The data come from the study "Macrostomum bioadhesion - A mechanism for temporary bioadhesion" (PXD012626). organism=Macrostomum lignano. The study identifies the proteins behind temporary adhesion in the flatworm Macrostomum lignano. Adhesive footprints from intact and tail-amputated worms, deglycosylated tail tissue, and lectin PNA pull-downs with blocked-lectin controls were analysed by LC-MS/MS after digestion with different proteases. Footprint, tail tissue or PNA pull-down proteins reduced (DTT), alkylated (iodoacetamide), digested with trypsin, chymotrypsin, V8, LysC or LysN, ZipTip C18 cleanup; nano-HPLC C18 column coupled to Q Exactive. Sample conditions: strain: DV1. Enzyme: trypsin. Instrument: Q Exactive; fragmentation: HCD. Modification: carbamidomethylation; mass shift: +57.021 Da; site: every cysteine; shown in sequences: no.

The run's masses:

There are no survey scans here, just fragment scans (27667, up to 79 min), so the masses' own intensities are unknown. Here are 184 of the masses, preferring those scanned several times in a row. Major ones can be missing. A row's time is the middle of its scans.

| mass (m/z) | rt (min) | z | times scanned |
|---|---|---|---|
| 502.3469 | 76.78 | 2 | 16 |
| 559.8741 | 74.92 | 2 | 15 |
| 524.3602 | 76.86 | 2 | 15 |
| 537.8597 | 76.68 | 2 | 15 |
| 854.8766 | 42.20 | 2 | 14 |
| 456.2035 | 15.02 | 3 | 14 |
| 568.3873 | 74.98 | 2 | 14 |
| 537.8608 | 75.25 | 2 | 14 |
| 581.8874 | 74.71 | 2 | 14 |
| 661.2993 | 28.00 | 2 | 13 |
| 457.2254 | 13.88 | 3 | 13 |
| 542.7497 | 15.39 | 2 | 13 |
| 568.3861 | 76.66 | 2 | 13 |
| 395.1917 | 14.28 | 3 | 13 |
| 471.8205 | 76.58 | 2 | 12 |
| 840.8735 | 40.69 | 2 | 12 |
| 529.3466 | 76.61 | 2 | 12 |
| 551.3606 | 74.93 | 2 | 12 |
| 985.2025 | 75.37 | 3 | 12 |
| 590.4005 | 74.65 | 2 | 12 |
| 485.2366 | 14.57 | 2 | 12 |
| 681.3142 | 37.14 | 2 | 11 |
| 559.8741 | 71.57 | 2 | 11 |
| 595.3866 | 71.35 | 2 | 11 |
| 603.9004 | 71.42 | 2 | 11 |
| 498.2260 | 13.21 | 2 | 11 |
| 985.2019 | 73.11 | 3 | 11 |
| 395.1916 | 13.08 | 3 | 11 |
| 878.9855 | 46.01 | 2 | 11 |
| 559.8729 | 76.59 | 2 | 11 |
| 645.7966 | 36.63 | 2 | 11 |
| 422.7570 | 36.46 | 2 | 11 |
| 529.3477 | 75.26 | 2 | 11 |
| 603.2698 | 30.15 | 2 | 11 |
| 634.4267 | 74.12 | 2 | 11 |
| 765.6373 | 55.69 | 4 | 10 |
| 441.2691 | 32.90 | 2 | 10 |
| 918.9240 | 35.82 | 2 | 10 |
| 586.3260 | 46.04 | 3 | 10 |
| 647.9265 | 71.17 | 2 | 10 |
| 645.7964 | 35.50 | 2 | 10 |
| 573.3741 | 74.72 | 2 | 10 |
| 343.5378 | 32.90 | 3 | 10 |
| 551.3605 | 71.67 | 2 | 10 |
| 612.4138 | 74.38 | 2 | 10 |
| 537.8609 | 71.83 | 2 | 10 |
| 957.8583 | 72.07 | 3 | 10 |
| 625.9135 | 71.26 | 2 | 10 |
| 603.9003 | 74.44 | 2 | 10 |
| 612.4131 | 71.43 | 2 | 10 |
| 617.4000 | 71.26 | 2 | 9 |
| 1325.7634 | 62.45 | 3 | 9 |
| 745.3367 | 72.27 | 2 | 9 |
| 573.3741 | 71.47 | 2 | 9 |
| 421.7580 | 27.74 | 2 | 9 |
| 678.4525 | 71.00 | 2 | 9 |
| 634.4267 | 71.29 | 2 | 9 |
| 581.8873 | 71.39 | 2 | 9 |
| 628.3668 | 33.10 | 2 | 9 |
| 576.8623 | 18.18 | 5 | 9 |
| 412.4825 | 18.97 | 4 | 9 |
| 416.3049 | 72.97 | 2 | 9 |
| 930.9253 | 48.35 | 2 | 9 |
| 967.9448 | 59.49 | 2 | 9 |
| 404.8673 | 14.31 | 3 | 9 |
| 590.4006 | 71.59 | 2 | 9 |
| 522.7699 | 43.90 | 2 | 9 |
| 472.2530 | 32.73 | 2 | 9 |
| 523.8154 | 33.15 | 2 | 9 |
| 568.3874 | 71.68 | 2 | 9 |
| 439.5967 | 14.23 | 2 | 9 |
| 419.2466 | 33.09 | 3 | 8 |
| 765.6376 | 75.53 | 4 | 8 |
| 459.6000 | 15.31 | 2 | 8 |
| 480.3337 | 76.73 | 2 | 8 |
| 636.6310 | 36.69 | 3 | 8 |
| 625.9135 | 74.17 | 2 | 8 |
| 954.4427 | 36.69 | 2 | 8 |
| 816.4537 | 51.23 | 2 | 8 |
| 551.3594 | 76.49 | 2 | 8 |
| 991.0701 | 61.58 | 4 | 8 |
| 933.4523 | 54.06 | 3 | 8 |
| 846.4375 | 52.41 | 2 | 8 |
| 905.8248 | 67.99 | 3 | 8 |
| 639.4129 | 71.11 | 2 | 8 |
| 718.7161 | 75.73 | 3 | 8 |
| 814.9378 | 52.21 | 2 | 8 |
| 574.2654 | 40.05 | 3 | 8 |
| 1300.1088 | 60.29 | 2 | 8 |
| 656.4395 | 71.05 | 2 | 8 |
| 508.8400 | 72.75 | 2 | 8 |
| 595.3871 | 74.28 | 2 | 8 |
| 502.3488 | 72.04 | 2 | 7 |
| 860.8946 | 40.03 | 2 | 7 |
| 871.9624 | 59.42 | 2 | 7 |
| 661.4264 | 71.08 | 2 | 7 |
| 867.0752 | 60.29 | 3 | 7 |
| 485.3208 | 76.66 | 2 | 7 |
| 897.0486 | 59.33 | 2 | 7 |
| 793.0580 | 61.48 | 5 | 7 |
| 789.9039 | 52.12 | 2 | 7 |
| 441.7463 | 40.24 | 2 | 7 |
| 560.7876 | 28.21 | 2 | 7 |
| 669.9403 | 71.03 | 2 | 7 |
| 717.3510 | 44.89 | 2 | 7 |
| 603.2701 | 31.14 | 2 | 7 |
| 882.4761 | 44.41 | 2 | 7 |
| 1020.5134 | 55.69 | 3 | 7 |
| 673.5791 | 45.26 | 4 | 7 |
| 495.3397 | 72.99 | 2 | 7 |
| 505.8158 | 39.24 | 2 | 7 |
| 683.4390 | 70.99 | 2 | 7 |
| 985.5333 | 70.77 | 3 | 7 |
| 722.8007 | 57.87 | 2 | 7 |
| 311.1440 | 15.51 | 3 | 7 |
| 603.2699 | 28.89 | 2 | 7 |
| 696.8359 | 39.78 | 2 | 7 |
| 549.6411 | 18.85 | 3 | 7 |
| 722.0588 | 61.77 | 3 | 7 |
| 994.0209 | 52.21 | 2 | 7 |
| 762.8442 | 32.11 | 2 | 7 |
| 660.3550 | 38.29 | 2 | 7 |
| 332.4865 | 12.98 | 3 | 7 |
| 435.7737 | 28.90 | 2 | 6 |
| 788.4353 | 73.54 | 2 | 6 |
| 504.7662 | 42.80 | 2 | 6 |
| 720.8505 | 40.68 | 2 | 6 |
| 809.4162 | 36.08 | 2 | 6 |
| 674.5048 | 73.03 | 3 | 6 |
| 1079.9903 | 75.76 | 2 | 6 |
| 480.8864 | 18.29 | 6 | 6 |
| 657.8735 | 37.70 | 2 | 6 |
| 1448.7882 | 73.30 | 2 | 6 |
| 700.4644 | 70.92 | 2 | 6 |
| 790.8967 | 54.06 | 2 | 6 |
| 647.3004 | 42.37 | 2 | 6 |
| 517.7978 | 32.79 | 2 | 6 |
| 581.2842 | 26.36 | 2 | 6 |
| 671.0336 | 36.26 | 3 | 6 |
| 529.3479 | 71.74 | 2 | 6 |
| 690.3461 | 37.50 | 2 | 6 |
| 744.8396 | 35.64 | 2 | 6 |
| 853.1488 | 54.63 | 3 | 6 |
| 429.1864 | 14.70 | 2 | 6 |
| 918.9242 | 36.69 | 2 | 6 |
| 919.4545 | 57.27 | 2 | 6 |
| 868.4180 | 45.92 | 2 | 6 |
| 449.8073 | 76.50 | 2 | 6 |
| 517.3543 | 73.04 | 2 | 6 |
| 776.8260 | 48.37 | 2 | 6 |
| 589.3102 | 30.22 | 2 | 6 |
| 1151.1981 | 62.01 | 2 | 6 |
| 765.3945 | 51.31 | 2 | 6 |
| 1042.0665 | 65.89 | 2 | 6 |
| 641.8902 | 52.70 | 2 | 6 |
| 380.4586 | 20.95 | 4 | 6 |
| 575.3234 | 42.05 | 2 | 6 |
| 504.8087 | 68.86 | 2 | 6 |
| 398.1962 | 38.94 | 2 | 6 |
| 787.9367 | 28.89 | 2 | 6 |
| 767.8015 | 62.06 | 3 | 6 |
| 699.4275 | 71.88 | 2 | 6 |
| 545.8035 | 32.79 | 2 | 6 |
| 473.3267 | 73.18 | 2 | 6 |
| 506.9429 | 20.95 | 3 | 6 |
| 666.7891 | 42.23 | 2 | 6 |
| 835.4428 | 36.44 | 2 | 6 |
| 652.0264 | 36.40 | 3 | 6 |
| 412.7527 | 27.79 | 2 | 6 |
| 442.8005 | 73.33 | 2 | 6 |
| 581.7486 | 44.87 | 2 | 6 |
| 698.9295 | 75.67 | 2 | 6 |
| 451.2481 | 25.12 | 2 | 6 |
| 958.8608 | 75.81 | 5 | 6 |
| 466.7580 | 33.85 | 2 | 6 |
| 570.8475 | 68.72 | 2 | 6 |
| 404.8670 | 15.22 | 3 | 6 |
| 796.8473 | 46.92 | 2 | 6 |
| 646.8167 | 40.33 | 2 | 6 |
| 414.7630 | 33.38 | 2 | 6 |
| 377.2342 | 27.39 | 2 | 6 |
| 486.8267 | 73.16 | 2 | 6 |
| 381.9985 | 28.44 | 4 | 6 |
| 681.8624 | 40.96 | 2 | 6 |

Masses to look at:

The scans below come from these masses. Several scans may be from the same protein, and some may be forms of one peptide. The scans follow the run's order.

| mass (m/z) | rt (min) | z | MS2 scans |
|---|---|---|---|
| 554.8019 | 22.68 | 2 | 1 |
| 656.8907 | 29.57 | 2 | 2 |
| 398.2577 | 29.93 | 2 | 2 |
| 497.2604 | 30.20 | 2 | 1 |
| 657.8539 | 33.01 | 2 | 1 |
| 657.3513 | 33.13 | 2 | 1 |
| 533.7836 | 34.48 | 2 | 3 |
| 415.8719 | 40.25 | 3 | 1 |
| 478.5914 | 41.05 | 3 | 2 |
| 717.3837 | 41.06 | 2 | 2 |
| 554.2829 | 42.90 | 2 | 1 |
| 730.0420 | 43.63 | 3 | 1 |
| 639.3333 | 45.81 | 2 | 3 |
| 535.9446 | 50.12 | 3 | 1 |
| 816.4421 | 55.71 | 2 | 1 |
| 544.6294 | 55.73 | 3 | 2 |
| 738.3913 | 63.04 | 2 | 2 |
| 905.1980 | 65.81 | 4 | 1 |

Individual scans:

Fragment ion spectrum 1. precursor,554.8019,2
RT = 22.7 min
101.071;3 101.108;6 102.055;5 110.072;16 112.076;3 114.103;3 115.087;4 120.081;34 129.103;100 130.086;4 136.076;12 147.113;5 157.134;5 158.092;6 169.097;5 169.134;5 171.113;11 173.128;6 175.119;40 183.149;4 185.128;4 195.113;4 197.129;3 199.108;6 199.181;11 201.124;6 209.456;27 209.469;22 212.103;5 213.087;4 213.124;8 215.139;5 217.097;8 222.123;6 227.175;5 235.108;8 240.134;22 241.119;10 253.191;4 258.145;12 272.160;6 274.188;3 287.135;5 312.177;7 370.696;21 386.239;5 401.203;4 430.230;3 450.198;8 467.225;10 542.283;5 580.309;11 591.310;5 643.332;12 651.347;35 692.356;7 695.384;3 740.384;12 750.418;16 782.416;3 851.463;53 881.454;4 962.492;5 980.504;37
First choice: KETVAIYER
Conf.: 99%
Protein: Plectin/eS10 N-terminal domain-containing protein (BOX15_Mlig022851g5, A0A267EKI7)
Fragment matches: {"101.108": "a1", "102.055": "imm(E)", "136.076": "imm(Y)", "158.092": "y1-NH3", "175.119": "y1", "240.134": "b2-H2O", "241.119": "b2-NH3", "258.145": "b2", "272.160": "int(TVA)", "287.135": "y2-NH3", "401.203": "int(ETVA)", "450.198": "y3-NH3", "467.225": "y3", "580.309": "y4", "651.347": "y5", "750.418": "y6", "851.463": "y7", "962.492": "y8-H2O", "980.504": "y8"}

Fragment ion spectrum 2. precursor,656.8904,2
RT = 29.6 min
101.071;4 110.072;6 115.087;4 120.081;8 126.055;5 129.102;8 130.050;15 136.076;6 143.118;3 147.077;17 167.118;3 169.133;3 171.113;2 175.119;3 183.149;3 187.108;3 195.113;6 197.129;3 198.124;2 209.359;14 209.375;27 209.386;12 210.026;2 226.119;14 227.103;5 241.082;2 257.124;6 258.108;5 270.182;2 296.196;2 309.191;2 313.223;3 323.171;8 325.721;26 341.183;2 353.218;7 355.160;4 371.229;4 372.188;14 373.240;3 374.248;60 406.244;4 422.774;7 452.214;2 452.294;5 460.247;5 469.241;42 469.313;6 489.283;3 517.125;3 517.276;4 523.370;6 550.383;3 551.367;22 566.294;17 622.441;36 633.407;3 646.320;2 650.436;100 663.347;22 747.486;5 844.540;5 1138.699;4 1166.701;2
First choice: RPVVVVPPPPQQ
Conf.: 99%
Protein: UspA domain-containing protein (BOX15_Mlig004291g1, A0A267EWV0)
Fragment matches: {"101.071": "imm(Q)", "130.050": "y1-NH3", "147.077": "y1", "167.118": "int(PP-CO)", "169.133": "int(PV-CO)", "195.113": "int(PP)", "197.129": "int(PV)", "198.124": "int(PQ-CO)", "226.119": "int(PQ)", "257.124": "y2-H2O", "258.108": "y2-NH3", "296.196": "int(PVV)", "323.171": "int(PPQ)", "325.721": "b6²⁺", "355.160": "y3-NH3", "372.188": "y3", "374.248": "b7²⁺", "422.774": "b8²⁺", "452.214": "y4-NH3", "452.294": "b4", "469.241": "y4", "517.276": "int(PPPPQ)", "523.370": "a5", "551.367": "b5", "566.294": "y5", "622.441": "a6", "633.407": "b6-NH3", "646.320": "y6-NH3", "650.436": "b6", "663.347": "y6", "747.486": "b7", "844.540": "b8", "1166.701": "b11"}

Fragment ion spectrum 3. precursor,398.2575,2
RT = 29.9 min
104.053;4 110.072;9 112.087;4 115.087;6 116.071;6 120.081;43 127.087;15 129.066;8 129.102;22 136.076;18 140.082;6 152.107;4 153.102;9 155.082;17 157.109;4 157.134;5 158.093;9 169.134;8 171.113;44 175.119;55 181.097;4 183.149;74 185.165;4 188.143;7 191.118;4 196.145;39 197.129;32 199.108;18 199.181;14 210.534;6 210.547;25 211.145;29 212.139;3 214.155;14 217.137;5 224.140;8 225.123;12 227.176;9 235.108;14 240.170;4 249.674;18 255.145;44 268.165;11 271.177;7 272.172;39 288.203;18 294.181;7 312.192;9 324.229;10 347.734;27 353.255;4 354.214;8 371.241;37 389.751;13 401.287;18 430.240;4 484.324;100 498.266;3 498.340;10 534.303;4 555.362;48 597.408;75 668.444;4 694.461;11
First choice: TPLLVPR
Conf.: 99%
Protein: tRNA wybutosine-synthesizing protein 2 homolog (A0A1I8JFU2)
Fragment matches: {"112.087": "imm(R-NH3)", "157.109": "y1-H2O", "158.093": "y1-NH3", "169.134": "int(VP-CO)", "171.113": "a2", "175.119": "y1", "181.097": "b2-H2O", "183.149": "int(PL-CO)", "197.129": "int(VP)", "199.108": "b2", "199.181": "int(LL-CO)", "211.145": "int(PL)", "227.176": "int(LL)", "255.145": "y2-NH3", "272.172": "y2", "294.181": "b3-H2O", "312.192": "b3", "324.229": "int(PLL)", "347.734": "y6²⁺", "354.214": "y3-NH3", "371.241": "y3", "484.324": "y4", "597.408": "y5", "694.461": "y6"}

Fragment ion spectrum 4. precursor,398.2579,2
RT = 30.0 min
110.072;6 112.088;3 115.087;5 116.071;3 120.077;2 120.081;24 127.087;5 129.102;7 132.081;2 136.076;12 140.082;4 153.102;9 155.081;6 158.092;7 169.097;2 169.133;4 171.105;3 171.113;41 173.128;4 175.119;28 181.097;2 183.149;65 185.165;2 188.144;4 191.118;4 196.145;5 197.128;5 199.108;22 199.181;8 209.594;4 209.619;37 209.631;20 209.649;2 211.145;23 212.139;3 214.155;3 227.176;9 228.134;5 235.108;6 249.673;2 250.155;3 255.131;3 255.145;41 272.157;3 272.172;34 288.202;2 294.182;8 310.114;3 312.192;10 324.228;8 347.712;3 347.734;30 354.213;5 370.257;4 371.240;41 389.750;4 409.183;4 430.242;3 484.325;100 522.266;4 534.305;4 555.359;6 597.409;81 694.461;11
Same precursor as scan 3 and at about the same time. Shared peaks include that scan's b3, y1, y2, y3, y4, y5, y6 and y6²⁺.
First choice: TPLLVPR
Conf.: 99%
Protein: tRNA wybutosine-synthesizing protein 2 homolog (A0A1I8JFU2)
Fragment matches: {"112.088": "imm(R-NH3)", "158.092": "y1-NH3", "169.133": "int(VP-CO)", "171.113": "a2", "175.119": "y1", "181.097": "b2-H2O", "183.149": "int(PL-CO)", "197.128": "int(VP)", "199.108": "b2", "199.181": "int(LL-CO)", "211.145": "int(PL)", "227.176": "int(LL)", "255.145": "y2-NH3", "272.172": "y2", "294.182": "b3-H2O", "312.192": "b3", "324.228": "int(PLL)", "347.734": "y6²⁺", "354.213": "y3-NH3", "371.240": "y3", "484.325": "y4", "597.409": "y5", "694.461": "y6"}

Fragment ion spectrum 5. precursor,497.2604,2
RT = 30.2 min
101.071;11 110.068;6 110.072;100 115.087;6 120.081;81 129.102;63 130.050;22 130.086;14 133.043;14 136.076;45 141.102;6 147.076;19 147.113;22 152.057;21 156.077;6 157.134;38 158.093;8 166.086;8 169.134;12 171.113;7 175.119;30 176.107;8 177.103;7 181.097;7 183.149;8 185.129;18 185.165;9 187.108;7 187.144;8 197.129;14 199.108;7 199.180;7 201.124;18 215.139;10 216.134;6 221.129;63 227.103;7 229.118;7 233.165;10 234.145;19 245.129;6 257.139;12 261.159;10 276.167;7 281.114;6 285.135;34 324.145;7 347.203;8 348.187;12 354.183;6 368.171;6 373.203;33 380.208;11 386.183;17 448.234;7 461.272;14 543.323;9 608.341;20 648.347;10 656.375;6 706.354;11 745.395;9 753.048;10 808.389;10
First choice: TFHFLNSK
Conf.: 99%
Protein: Large ribosomal subunit protein eL24 (BOX15_Mlig034119g1, A0A267EZK0)
Fragment matches: {"110.072": "imm(H)", "120.081": "imm(F)", "129.102": "y1-H2O", "130.086": "y1-NH3", "147.113": "y1", "216.134": "y2-H2O", "221.129": "a2", "234.145": "y2", "348.187": "y3", "368.171": "b3-H2O", "373.203": "y6²⁺", "386.183": "b3", "461.272": "y4", "608.341": "y5", "745.395": "y6"}

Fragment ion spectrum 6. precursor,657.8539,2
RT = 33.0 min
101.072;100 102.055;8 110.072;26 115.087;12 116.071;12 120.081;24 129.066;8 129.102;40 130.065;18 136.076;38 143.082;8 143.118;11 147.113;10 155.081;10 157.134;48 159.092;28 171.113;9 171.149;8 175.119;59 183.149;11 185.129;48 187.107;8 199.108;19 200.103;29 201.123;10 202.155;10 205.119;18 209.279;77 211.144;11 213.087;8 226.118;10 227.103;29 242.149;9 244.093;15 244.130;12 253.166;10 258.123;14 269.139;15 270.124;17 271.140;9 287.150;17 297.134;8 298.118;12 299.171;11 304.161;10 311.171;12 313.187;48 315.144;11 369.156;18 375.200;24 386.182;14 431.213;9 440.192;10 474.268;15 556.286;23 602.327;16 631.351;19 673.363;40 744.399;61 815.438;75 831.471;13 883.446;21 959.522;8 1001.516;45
First choice: LAQWAAAQVAER picked at isotope +1
Conf.: 99%
Protein: Uncharacterized protein (BOX15_Mlig018160g1, A0A267H512)
Fragment matches: {"101.072": "imm(Q)", "102.055": "imm(E)", "157.134": "a2", "159.092": "imm(W)", "175.119": "y1", "185.129": "b2", "271.140": "int(AAQ)", "299.171": "int(AQV)", "304.161": "y2", "313.187": "b3", "375.200": "y3", "386.182": "int(AQW)", "474.268": "y4", "556.286": "y10-H2O²⁺", "602.327": "y5", "673.363": "y6", "744.399": "y7", "815.438": "y8", "1001.516": "y9"}

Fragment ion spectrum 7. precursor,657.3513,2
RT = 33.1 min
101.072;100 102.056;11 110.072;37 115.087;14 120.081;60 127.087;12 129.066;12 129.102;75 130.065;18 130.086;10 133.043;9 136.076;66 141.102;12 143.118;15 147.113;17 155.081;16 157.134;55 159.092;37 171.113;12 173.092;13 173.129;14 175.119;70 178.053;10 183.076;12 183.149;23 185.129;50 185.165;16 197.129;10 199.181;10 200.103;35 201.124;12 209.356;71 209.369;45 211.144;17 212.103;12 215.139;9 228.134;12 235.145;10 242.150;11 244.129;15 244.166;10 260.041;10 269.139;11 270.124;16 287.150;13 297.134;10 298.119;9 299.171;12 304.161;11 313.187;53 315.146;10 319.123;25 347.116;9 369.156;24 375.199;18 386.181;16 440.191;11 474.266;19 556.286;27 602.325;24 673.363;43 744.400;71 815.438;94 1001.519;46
First choice: LAQWAAAQVAER
Conf.: 99%
Protein: Uncharacterized protein (BOX15_Mlig018160g1, A0A267H512)
Fragment matches: {"101.072": "imm(Q)", "102.056": "imm(E)", "157.134": "a2", "159.092": "imm(W)", "175.119": "y1", "185.129": "b2", "299.171": "int(AQV)", "304.161": "y2", "313.187": "b3", "375.199": "y3", "386.181": "int(AQW)", "474.266": "y4", "556.286": "y10-H2O²⁺", "602.325": "y5", "673.363": "y6", "744.400": "y7", "815.438": "y8", "1001.519": "y9"}

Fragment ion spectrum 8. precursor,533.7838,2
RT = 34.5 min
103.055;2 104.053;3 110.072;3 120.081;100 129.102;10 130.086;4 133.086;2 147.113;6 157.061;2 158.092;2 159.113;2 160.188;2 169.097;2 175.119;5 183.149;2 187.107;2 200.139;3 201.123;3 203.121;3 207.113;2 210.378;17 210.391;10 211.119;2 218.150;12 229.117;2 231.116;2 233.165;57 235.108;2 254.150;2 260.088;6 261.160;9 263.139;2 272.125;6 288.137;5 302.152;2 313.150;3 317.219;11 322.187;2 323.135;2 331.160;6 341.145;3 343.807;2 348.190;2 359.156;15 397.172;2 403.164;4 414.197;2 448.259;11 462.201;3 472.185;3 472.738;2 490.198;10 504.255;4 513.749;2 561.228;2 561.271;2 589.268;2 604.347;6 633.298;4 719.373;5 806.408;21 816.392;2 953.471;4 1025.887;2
First choice: LFSDGVMVAK
Conf.: 99%
Protein: Plectin/eS10 N-terminal domain-containing protein (BOX15_Mlig022851g5, A0A267EKI7)
Fragment matches: {"104.053": "imm(M)", "120.081": "imm(F)", "129.102": "y1-H2O", "130.086": "y1-NH3", "147.113": "y1", "200.139": "y2-H2O", "201.123": "y2-NH3", "203.121": "int(VM-CO)", "207.113": "int(FS-CO)", "218.150": "y2", "231.116": "int(VM)", "233.165": "a2", "235.108": "int(FS)", "260.088": "int(SDG)", "261.160": "b2", "272.125": "int(DGV)", "288.137": "int(GVM)", "302.152": "int(MVA)", "317.219": "y3", "348.190": "b3", "359.156": "int(SDGV)", "403.164": "int(DGVM)", "448.259": "y4", "604.347": "y6", "719.373": "y7", "806.408": "y8", "953.471": "y9"}

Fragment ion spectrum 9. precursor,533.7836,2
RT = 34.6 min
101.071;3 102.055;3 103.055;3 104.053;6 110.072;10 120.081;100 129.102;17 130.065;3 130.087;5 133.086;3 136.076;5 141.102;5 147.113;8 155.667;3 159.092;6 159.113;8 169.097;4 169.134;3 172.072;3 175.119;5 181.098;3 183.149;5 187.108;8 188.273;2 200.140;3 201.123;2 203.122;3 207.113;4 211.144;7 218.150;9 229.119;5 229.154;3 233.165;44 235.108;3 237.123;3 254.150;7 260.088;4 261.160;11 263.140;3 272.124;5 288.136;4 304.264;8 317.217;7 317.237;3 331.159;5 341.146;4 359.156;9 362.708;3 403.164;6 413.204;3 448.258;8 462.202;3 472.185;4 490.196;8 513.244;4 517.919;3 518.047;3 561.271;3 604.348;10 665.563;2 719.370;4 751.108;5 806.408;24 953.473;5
The same precursor as scan 8 and at about the same time. The peaks in common include scan 8's y1, y2, y3, y4, y6, y7, y8 and y9.
First choice: LFSDGVMVAK
Conf.: 99%
Protein: Plectin/eS10 N-terminal domain-containing protein (BOX15_Mlig022851g5, A0A267EKI7)
Fragment matches: {"104.053": "imm(M)", "120.081": "imm(F)", "129.102": "y1-H2O", "130.087": "y1-NH3", "147.113": "y1", "200.140": "y2-H2O", "201.123": "y2-NH3", "207.113": "int(FS-CO)", "218.150": "y2", "233.165": "a2", "235.108": "int(FS)", "260.088": "int(SDG)", "261.160": "b2", "272.124": "int(DGV)", "288.136": "int(GVM)", "317.217": "y3", "359.156": "int(SDGV)", "403.164": "int(DGVM)", "448.258": "y4", "604.348": "y6", "719.370": "y7", "806.408": "y8", "953.473": "y9"}

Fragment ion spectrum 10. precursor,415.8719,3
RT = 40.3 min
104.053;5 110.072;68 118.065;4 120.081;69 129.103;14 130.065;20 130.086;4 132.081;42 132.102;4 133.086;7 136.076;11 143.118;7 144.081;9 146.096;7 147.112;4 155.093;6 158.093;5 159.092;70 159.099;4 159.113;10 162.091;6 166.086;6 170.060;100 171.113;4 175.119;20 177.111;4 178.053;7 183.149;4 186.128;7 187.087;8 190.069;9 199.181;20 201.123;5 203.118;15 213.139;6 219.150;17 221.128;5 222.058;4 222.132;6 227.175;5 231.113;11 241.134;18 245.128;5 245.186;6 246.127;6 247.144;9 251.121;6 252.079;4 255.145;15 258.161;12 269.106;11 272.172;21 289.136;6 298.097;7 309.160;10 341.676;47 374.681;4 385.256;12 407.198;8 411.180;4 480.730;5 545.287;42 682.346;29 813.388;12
First choice: WVFMHCLPR
Conf.: 99%
Protein: Vps39_2 domain-containing protein (A0A1I8F427)
Fragment matches: {"104.053": "imm(M)", "110.072": "imm(H)", "120.081": "imm(F)", "158.093": "y1-NH3", "159.092": "imm(W)", "175.119": "y1", "219.150": "int(VF-CO)", "247.144": "int(VF)", "255.145": "y2-NH3", "258.161": "a2", "269.106": "int(MH)", "272.172": "y2", "298.097": "int(HC)", "341.676": "y5²⁺", "385.256": "y3", "407.198": "y6²⁺", "411.180": "int(HCL)", "480.730": "y7²⁺", "545.287": "y4", "682.346": "y5", "813.388": "y6"}

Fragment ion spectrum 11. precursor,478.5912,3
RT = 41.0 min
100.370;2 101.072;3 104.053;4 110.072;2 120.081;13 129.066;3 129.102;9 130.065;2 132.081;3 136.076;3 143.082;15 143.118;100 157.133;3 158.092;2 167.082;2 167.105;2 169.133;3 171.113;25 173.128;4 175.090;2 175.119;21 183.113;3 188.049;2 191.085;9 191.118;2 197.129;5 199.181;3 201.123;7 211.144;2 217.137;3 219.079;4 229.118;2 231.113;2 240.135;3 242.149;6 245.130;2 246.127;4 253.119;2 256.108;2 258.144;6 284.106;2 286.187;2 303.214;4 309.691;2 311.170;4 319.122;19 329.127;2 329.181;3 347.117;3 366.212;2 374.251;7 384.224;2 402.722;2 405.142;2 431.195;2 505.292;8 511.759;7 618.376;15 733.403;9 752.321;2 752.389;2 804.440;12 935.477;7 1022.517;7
First choice: AVAGLSMADLMAKR
Conf.: 99%
Protein: Large ribosomal subunit protein eL24 (BOX15_Mlig034119g1, A0A267EZK0)
Fragment matches: {"101.072": "int(AG-CO)", "104.053": "imm(M)", "129.066": "int(AG)", "143.118": "a2", "158.092": "y1-NH3", "171.113": "b2", "173.128": "int(LS-CO)", "175.119": "y1", "183.113": "int(LS-H2O)", "191.085": "int(SM-CO)", "201.123": "int(LS)", "217.137": "int(LM-CO)", "219.079": "int(SM)", "229.118": "int(DL)", "240.135": "int(GLS-H2O)", "242.149": "b3", "245.130": "int(LM)", "258.144": "int(GLS)", "286.187": "y2-NH3", "303.214": "y2", "309.691": "y5²⁺", "329.181": "int(AGLS)", "374.251": "y3", "402.722": "y7²⁺", "405.142": "int(SMAD)", "431.195": "int(MADL)", "505.292": "y4", "511.759": "y9²⁺", "618.376": "y5", "733.403": "y6", "804.440": "y7", "935.477": "y8", "1022.517": "y9"}

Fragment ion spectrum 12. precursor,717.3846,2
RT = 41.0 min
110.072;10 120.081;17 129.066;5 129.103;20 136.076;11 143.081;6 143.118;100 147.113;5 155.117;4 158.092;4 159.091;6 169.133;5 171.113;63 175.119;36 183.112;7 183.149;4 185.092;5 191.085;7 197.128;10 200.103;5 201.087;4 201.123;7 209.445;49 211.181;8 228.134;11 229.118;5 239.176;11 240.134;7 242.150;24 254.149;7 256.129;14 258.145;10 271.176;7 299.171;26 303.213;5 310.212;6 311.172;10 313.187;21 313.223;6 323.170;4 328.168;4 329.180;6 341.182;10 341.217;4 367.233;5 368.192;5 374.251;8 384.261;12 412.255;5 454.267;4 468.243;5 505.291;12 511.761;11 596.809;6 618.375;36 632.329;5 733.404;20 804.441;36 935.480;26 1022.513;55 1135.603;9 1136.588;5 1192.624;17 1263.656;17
The same neutral mass as scan 11, at another charge and at about the same time. The peaks in common include scan 11's y3, y4, y5, y6, y7, y8, y9 and y9²⁺.
First choice: AVAGLSMADLMAKR
Conf.: 99%
Protein: Large ribosomal subunit protein eL24 (BOX15_Mlig034119g1, A0A267EZK0)
Fragment matches: {"129.066": "int(AG)", "143.118": "a2", "158.092": "y1-NH3", "171.113": "b2", "175.119": "y1", "183.112": "int(LS-H2O)", "201.123": "int(LS)", "228.134": "int(VAG)", "229.118": "int(DL)", "240.134": "int(GLS-H2O)", "242.150": "b3", "258.145": "int(GLS)", "271.176": "a4", "299.171": "b4", "303.213": "y2", "329.180": "int(AGLS)", "341.217": "int(VAGL)", "374.251": "y3", "384.261": "a5", "412.255": "b5", "468.243": "y8²⁺", "505.291": "y4", "511.761": "y9²⁺", "596.809": "y11²⁺", "618.375": "y5", "632.329": "y12²⁺", "733.404": "y6", "804.441": "y7", "935.480": "y8", "1022.513": "y9", "1135.603": "y10", "1192.624": "y11", "1263.656": "y12"}

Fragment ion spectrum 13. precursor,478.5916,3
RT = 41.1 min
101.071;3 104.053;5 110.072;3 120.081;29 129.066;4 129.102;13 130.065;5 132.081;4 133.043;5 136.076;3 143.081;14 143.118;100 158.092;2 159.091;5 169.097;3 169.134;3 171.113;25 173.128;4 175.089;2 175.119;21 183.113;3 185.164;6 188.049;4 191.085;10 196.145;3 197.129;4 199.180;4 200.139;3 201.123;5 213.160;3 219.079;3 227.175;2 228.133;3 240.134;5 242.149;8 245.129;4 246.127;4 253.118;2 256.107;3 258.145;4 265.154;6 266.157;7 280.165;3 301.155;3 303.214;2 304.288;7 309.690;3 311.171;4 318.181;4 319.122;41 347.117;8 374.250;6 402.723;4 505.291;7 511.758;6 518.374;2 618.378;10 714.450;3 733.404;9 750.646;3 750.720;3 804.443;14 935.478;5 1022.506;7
The same precursor as scan 11 and at about the same time. Recurring here: scan 11's y5, y5²⁺, y6, y7, y7²⁺, y8, y9 and y9²⁺.
First choice: AVAGLSMADLMAKR
Conf.: 99%
Protein: Large ribosomal subunit protein eL24 (BOX15_Mlig034119g1, A0A267EZK0)
Fragment matches: {"101.071": "int(AG-CO)", "104.053": "imm(M)", "129.066": "int(AG)", "143.118": "a2", "158.092": "y1-NH3", "171.113": "b2", "173.128": "int(LS-CO)", "175.119": "y1", "183.113": "int(LS-H2O)", "191.085": "int(SM-CO)", "200.139": "int(AK)", "201.123": "int(LS)", "219.079": "int(SM)", "228.133": "int(VAG)", "240.134": "int(GLS-H2O)", "242.149": "b3", "258.145": "int(GLS)", "303.214": "y2", "309.690": "y5²⁺", "374.250": "y3", "402.723": "y7²⁺", "505.291": "y4", "511.758": "y9²⁺", "618.378": "y5", "733.404": "y6", "804.443": "y7", "935.478": "y8", "1022.506": "y9"}

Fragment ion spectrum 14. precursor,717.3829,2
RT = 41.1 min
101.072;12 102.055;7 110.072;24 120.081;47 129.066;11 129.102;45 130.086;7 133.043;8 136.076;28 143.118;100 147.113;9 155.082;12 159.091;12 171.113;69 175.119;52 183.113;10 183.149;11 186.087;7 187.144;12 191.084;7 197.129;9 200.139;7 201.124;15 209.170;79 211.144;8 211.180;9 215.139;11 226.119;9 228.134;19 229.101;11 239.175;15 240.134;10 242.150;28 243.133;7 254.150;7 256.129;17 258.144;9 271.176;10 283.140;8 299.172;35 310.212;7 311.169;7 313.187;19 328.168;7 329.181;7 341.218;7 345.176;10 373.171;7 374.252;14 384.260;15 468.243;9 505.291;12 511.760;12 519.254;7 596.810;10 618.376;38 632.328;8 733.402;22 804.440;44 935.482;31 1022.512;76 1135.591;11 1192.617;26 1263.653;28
The same neutral mass as scan 11, in a different charge state and at about the same time. Shared peaks include that scan's y3, y4, y5, y6, y7, y8, y9 and y9²⁺.
First choice: AVAGLSMADLMAKR
Conf.: 99%
Protein: Large ribosomal subunit protein eL24 (BOX15_Mlig034119g1, A0A267EZK0)
Fragment matches: {"101.072": "int(AG-CO)", "129.066": "int(AG)", "143.118": "a2", "171.113": "b2", "175.119": "y1", "183.113": "int(LS-H2O)", "200.139": "int(AK)", "201.124": "int(LS)", "228.134": "int(VAG)", "240.134": "int(GLS-H2O)", "242.150": "b3", "258.144": "int(GLS)", "271.176": "a4", "299.172": "b4", "329.181": "int(AGLS)", "341.218": "int(VAGL)", "374.252": "y3", "468.243": "y8²⁺", "505.291": "y4", "511.760": "y9²⁺", "596.810": "y11²⁺", "618.376": "y5", "632.328": "y12²⁺", "733.402": "y6", "804.440": "y7", "935.482": "y8", "1022.512": "y9", "1135.591": "y10", "1192.617": "y11", "1263.653": "y12"}

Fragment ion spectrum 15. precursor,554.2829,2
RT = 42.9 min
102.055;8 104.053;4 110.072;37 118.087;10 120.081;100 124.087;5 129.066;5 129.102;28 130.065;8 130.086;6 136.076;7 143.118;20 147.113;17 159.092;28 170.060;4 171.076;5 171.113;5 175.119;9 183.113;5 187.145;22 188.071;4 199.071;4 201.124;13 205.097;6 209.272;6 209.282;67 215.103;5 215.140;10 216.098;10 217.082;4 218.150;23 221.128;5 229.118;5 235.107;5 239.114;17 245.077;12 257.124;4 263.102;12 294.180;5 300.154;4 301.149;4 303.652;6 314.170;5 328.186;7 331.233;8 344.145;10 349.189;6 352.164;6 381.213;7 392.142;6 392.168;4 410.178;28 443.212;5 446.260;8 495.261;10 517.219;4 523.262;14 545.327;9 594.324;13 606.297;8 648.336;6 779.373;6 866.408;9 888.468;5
First choice: AGLSMADLMAK
Conf.: 90%
Protein: Large ribosomal subunit protein eL24 (BOX15_Mlig034119g1, A0A267EZK0)
Fragment matches: {"104.053": "imm(M)", "129.066": "b2", "129.102": "y1-H2O", "130.086": "y1-NH3", "147.113": "y1", "201.124": "y2-NH3", "218.150": "y2", "349.189": "y3", "648.336": "y6", "779.373": "y7", "866.408": "y8"}

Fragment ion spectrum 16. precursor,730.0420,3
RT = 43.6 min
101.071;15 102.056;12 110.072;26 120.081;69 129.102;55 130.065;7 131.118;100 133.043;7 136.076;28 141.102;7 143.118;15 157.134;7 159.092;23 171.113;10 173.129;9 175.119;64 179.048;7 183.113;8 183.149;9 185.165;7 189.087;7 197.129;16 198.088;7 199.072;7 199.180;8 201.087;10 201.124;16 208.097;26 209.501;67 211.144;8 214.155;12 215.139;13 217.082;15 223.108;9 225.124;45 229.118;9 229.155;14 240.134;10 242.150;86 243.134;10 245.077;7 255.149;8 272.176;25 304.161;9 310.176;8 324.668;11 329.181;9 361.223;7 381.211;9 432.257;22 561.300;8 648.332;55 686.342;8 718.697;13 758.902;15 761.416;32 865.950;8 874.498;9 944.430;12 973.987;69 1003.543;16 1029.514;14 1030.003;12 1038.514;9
First choice: LQSEVDRLEDELLSEKER
Conf.: 99%
Protein: Tropomyosin (BOX15_Mlig001652g1, A0A267FJJ9)
Fragment matches: {"101.071": "imm(Q)", "102.056": "imm(E)", "175.119": "y1", "214.155": "a2", "225.124": "b2-NH3", "242.150": "b2", "304.161": "y2", "324.668": "y5²⁺", "329.181": "b3", "381.211": "y6²⁺", "432.257": "y3", "561.300": "y4", "648.332": "y5", "758.902": "y12²⁺", "761.416": "y6", "865.950": "y14²⁺", "874.498": "y7", "973.987": "y16²⁺", "1003.543": "y8"}

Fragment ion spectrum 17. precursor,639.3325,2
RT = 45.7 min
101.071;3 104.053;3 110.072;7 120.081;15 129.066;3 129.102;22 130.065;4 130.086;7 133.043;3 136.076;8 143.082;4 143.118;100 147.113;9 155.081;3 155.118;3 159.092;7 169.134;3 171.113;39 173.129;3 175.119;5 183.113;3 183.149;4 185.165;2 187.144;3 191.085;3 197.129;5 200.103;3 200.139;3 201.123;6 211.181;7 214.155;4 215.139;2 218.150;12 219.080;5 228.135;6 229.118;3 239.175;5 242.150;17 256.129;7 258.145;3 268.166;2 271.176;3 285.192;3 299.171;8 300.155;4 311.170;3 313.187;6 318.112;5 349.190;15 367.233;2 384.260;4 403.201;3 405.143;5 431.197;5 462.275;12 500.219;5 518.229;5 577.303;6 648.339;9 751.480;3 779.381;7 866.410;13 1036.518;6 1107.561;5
Against scan 14, this peptide measures about 156.10 Da lighter. Recurring here: scan 14's b2, b3 and b4. Moved by the same mass: that scan's y3 to 218.150 (y2 here), y4 to 349.190 (y3 here), y5 to 462.275 (y4 here), y6 to 577.303 (y5 here), y7 to 648.339 (y6 here).
First choice: AVAGLSMADLMAK
Conf.: 99%
Protein: Large ribosomal subunit protein eL24 (BOX15_Mlig034119g1, A0A267EZK0)
Fragment matches: {"101.071": "int(AG-CO)", "104.053": "imm(M)", "129.066": "int(AG)", "129.102": "y1-H2O", "130.086": "y1-NH3", "143.118": "a2", "147.113": "y1", "171.113": "b2", "191.085": "int(SM-CO)", "200.139": "y2-H2O", "201.123": "y2-NH3", "214.155": "a3", "218.150": "y2", "219.080": "int(SM)", "228.135": "int(VAG)", "229.118": "int(DL)", "242.150": "b3", "258.145": "int(GLS)", "271.176": "a4", "299.171": "b4", "300.155": "int(ADL)", "318.112": "int(MAD)", "349.190": "y3", "403.201": "int(LSMA)", "405.143": "int(SMAD)", "431.197": "int(MADL)", "462.275": "y4", "577.303": "y5", "648.339": "y6", "779.381": "y7", "866.410": "y8", "1036.518": "y10", "1107.561": "y11"}

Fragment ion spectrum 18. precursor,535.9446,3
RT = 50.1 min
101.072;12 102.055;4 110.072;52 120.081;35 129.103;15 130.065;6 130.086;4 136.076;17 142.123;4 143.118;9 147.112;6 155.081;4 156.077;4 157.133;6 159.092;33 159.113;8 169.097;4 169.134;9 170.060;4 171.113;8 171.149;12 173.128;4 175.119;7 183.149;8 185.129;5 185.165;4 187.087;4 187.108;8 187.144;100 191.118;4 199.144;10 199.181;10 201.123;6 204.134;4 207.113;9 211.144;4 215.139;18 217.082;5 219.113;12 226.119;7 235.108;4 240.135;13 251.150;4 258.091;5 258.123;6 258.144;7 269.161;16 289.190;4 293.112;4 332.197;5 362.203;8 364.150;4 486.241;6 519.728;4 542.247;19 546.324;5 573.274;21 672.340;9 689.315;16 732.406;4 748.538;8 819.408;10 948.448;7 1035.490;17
First choice: TILGSVSEFVSSHSR
Conf.: 99%
Protein: a variant or close relative of UspA domain-containing protein (BOX15_Mlig004291g1, A0A267EWV0)
Fragment matches: {"102.055": "imm(E)", "110.072": "imm(H)", "120.081": "imm(F)", "143.118": "int(LG-CO)", "159.113": "int(SV-CO)", "169.097": "int(SV-H2O)", "171.113": "int(LG)", "175.119": "y1", "187.108": "int(SV)", "187.144": "a2", "215.139": "b2", "217.082": "int(SE)", "235.108": "y4-NH3²⁺", "240.135": "int(LGS-H2O)", "258.144": "int(LGS)", "364.150": "int(SEF)", "486.241": "y4", "573.274": "y5", "672.340": "y6", "819.408": "y7", "948.448": "y8", "1035.490": "y9"}

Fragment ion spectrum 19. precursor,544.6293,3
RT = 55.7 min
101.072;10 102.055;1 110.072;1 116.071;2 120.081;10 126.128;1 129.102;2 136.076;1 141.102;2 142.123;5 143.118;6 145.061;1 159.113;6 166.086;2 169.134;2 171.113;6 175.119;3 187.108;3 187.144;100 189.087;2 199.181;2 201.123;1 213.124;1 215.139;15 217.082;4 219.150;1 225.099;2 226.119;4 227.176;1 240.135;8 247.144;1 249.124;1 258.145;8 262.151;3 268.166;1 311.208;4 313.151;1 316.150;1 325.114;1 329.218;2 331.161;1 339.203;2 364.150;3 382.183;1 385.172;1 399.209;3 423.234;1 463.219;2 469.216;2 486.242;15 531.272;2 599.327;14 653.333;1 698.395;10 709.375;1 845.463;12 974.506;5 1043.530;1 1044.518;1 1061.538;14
First choice: TILGSVSEFVISHSR
Conf.: 99%
Protein: UspA domain-containing protein (BOX15_Mlig004291g1, A0A267EWV0)
Fragment matches: {"102.055": "imm(E)", "110.072": "imm(H)", "120.081": "imm(F)", "143.118": "int(LG-CO)", "145.061": "int(GS)", "159.113": "int(SV-CO)", "171.113": "int(LG)", "175.119": "y1", "187.108": "int(SV)", "187.144": "a2", "189.087": "int(SE-CO)", "199.181": "int(IL-CO)", "201.123": "int(IS)", "215.139": "b2", "217.082": "int(SE)", "219.150": "int(FV-CO)", "225.099": "int(SH)", "227.176": "int(IL)", "240.135": "int(LGS-H2O)", "247.144": "int(FV)", "258.145": "int(LGS)", "262.151": "y2", "316.150": "int(VSE)", "331.161": "int(GSVS)", "364.150": "int(SEF)", "382.183": "y3-NH3", "399.209": "y3", "423.234": "y7²⁺", "463.219": "int(VSEF)", "469.216": "y4-NH3", "486.242": "y4", "531.272": "y9²⁺", "599.327": "y5", "698.395": "y6", "709.375": "y13²⁺", "845.463": "y7", "974.506": "y8", "1043.530": "y9-H2O", "1044.518": "y9-NH3", "1061.538": "y9"}

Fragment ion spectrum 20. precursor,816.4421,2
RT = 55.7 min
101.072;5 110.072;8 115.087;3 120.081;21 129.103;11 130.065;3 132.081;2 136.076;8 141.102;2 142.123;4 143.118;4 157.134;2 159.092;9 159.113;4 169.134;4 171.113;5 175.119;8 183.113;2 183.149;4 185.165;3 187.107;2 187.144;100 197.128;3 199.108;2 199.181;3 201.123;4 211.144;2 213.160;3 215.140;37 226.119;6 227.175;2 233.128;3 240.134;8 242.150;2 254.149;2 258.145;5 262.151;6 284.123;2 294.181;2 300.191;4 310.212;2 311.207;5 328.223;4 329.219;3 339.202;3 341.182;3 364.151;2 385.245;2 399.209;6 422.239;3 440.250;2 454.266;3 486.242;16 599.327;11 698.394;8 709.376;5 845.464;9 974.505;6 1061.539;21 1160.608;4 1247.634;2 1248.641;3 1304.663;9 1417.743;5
Same neutral mass as scan 19, in a different charge state and at about the same time. The peaks in common include that scan's y3, y4, y5, y6, y7, y8, y9 and y13²⁺.
First choice: TILGSVSEFVISHSR
Conf.: 99%
Protein: UspA domain-containing protein (BOX15_Mlig004291g1, A0A267EWV0)
Fragment matches: {"110.072": "imm(H)", "120.081": "imm(F)", "143.118": "int(LG-CO)", "159.113": "int(SV-CO)", "171.113": "int(LG)", "175.119": "y1", "183.113": "int(IS-H2O)", "185.165": "int(VI-CO)", "187.107": "int(SV)", "187.144": "a2", "197.128": "b2-H2O", "199.181": "int(IL-CO)", "201.123": "int(IS)", "213.160": "int(VI)", "215.140": "b2", "227.175": "int(IL)", "240.134": "int(LGS-H2O)", "258.145": "int(LGS)", "262.151": "y2", "300.191": "int(VIS)", "310.212": "b3-H2O", "328.223": "b3", "364.151": "int(SEF)", "385.245": "b4", "399.209": "y3", "454.266": "b5-H2O", "486.242": "y4", "599.327": "y5", "698.394": "y6", "709.376": "y13²⁺", "845.464": "y7", "974.505": "y8", "1061.539": "y9", "1160.608": "y10", "1247.634": "y11", "1248.641": "y11 13C", "1304.663": "y12", "1417.743": "y13"}

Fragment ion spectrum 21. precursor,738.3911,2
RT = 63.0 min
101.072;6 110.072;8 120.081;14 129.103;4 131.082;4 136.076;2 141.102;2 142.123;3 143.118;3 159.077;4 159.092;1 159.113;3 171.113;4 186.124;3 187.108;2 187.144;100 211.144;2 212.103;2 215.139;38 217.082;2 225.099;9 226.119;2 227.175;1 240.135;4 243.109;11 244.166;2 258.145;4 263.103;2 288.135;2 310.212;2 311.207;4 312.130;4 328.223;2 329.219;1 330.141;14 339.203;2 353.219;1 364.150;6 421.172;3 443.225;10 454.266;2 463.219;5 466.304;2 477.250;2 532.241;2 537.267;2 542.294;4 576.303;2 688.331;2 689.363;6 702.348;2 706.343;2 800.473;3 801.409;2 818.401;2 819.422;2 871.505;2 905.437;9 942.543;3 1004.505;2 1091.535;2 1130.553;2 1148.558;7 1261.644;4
Compared with scan 19, the neutral mass is about 156.10 Da lighter. Recurring here: scan 19's b2. Shifted by that mass: scan 19's y3 to 243.109 (y2 here), y4 to 330.141 (y3 here), y5 to 443.225 (y4 here), y6 to 542.294 (y5 here), y7 to 689.363 (y6 here).
First choice: TILGSVSEFVISHS
Conf.: 99%
Protein: UspA domain-containing protein (BOX15_Mlig004291g1, A0A267EWV0)
Fragment matches: {"110.072": "imm(H)", "120.081": "imm(F)", "143.118": "int(LG-CO)", "159.113": "int(SV-CO)", "171.113": "int(LG)", "187.108": "int(SV)", "187.144": "a2", "215.139": "b2", "217.082": "int(SE)", "225.099": "y2-H2O", "227.175": "int(IL)", "240.135": "int(LGS-H2O)", "243.109": "y2", "258.145": "int(LGS)", "310.212": "b3-H2O", "312.130": "y3-H2O", "328.223": "b3", "330.141": "y3", "364.150": "int(SEF)", "443.225": "y4", "454.266": "b5-H2O", "463.219": "int(VSEF)", "537.267": "y10-H2O²⁺", "542.294": "y5", "689.363": "y6", "818.401": "y7", "905.437": "y8", "1004.505": "y9", "1091.535": "y10", "1130.553": "y11-H2O", "1148.558": "y11", "1261.644": "y12"}

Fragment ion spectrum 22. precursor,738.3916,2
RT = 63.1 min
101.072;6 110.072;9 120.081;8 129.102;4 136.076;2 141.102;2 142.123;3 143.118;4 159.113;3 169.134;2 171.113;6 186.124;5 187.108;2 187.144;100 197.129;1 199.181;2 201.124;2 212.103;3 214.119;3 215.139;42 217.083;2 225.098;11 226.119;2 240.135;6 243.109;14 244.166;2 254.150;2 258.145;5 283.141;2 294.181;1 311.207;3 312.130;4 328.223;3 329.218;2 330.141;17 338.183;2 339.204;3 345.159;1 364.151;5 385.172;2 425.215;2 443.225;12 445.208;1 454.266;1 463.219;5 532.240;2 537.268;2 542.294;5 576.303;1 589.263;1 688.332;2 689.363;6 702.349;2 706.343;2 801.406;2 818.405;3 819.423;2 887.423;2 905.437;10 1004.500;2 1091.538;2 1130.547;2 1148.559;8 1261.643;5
The same precursor as scan 21 and at about the same time. The peaks in common include scan 21's y5, y6, y7, y8, y9, y10, y11 and y12.
First choice: TILGSVSEFVISHS
Conf.: 99%
Protein: UspA domain-containing protein (BOX15_Mlig004291g1, A0A267EWV0)
Fragment matches: {"110.072": "imm(H)", "120.081": "imm(F)", "143.118": "int(LG-CO)", "159.113": "int(SV-CO)", "171.113": "int(LG)", "187.108": "int(SV)", "187.144": "a2", "197.129": "b2-H2O", "201.124": "int(IS)", "215.139": "b2", "217.083": "int(SE)", "225.098": "y2-H2O", "240.135": "int(LGS-H2O)", "243.109": "y2", "258.145": "int(LGS)", "312.130": "y3-H2O", "328.223": "b3", "330.141": "y3", "338.183": "int(ISH)", "364.151": "int(SEF)", "425.215": "y4-H2O", "443.225": "y4", "454.266": "b5-H2O", "463.219": "int(VSEF)", "537.268": "y10-H2O²⁺", "542.294": "y5", "689.363": "y6", "818.405": "y7", "887.423": "y8-H2O", "905.437": "y8", "1004.500": "y9", "1091.538": "y10", "1130.547": "y11-H2O", "1148.559": "y11", "1261.643": "y12"}

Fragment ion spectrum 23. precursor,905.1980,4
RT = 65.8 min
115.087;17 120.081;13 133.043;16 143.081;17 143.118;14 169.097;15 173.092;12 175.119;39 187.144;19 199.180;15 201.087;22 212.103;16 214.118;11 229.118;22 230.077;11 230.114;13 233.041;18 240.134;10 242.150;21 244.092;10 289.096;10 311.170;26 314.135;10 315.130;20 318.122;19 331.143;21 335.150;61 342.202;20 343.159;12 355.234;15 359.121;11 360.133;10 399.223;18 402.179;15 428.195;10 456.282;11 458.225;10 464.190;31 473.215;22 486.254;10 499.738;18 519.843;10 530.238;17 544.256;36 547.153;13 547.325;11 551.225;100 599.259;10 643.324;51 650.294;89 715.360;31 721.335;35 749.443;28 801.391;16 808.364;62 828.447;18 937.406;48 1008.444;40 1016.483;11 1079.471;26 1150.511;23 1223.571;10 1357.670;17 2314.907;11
First choice: LGCAAAVSAASGLLDLLLQTLDNEAAAAESAVSECR
Conf.: 99%
Protein: Uncharacterized protein (BOX15_Mlig004923g1, A0A267F2B5)
Fragment matches: {"115.087": "int(AA-CO)", "133.043": "imm(C(cam))", "143.081": "int(AA)", "143.118": "a2", "173.092": "int(EA-CO)", "175.119": "y1", "201.087": "int(EA)", "212.103": "int(QT-H2O)", "214.118": "int(AAA)", "229.118": "int(LD)", "230.077": "int(DN)", "230.114": "int(QT)", "242.150": "int(LQ)", "244.092": "int(NE)", "289.096": "int(GCA)", "315.130": "int(NEA)", "318.122": "y2-NH3", "331.143": "b3", "335.150": "y2", "342.202": "int(LLD)", "343.159": "int(LDN)", "355.234": "int(LLQ)", "359.121": "int(DNE)", "360.133": "int(GCAA)", "399.223": "int(GLLD)", "402.179": "b4", "456.282": "int(LLQT)", "458.225": "int(QTLD)", "464.190": "y3", "473.215": "b5", "544.256": "b6", "551.225": "y4", "643.324": "b7", "650.294": "y5", "721.335": "y6", "801.391": "b9", "808.364": "y7", "937.406": "y8", "1008.444": "y9", "1016.483": "b12", "1079.471": "y10", "1150.511": "y11", "1357.670": "b15"}

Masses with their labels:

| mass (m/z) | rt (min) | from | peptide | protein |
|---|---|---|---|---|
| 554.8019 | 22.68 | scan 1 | KETVAIYER | Plectin/eS10 N-terminal domain-containing protein (A0A267EKI7) |
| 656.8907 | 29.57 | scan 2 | RPVVVVPPPPQQ | UspA domain-containing protein (A0A267EWV0) |
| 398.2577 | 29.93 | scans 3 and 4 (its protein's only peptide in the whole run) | TPLLVPR | tRNA wybutosine-synthesizing protein 2 homolog (A0A1I8JFU2) (rests on one peptide) |
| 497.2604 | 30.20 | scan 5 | TFHFLNSK | Large ribosomal subunit protein eL24 (A0A267EZK0) |
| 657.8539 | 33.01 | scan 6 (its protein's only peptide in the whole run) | LAQWAAAQVAER picked at isotope +1 | Uncharacterized protein (A0A267H512) (rests on one peptide) |
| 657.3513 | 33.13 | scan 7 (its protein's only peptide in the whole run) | LAQWAAAQVAER | Uncharacterized protein (A0A267H512) (rests on one peptide) |
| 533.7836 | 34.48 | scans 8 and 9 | LFSDGVMVAK | Plectin/eS10 N-terminal domain-containing protein (A0A267EKI7) |
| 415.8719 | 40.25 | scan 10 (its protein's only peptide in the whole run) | WVFMHCLPR | Vps39_2 domain-containing protein (A0A1I8F427) (rests on one peptide) |
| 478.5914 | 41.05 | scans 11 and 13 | AVAGLSMADLMAKR | Large ribosomal subunit protein eL24 (A0A267EZK0) |
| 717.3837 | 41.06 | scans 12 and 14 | AVAGLSMADLMAKR | Large ribosomal subunit protein eL24 (A0A267EZK0) |
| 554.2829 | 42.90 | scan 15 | AGLSMADLMAK | Large ribosomal subunit protein eL24 (A0A267EZK0) |
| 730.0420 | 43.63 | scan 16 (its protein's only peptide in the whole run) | LQSEVDRLEDELLSEKER | Tropomyosin (A0A267FJJ9) (rests on one peptide) |
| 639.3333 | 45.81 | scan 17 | AVAGLSMADLMAK | Large ribosomal subunit protein eL24 (A0A267EZK0) |
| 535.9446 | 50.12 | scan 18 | TILGSVSEFVSSHSR | a variant or close relative of UspA domain-containing protein (A0A267EWV0) |
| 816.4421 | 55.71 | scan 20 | TILGSVSEFVISHSR | UspA domain-containing protein (A0A267EWV0) |
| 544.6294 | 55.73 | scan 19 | TILGSVSEFVISHSR | UspA domain-containing protein (A0A267EWV0) |
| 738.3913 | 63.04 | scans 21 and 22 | TILGSVSEFVISHS | UspA domain-containing protein (A0A267EWV0) |
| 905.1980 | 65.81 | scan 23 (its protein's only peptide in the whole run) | LGCAAAVSAASGLLDLLLQTLDNEAAAAESAVSECR | Uncharacterized protein (A0A267F2B5) (rests on one peptide) |

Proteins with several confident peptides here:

- Scans 1, 8 and 9: 2 peptides of Plectin/eS10 N-terminal domain-containing protein (BOX15_Mlig022851g5, A0A267EKI7). These scans cover residues 11-29 of its 155 residues.
- Scans 2, 18, 19, 20, 21 and 22: 4 peptides of UspA domain-containing protein (BOX15_Mlig004291g1, A0A267EWV0) or of its close relatives.
- Scans 5, 11, 12, 13, 14, 15 and 17: 4 peptides of Large ribosomal subunit protein eL24 (BOX15_Mlig034119g1, A0A267EZK0). These scans cover residues 33-40 and 86-99 of its 165 residues.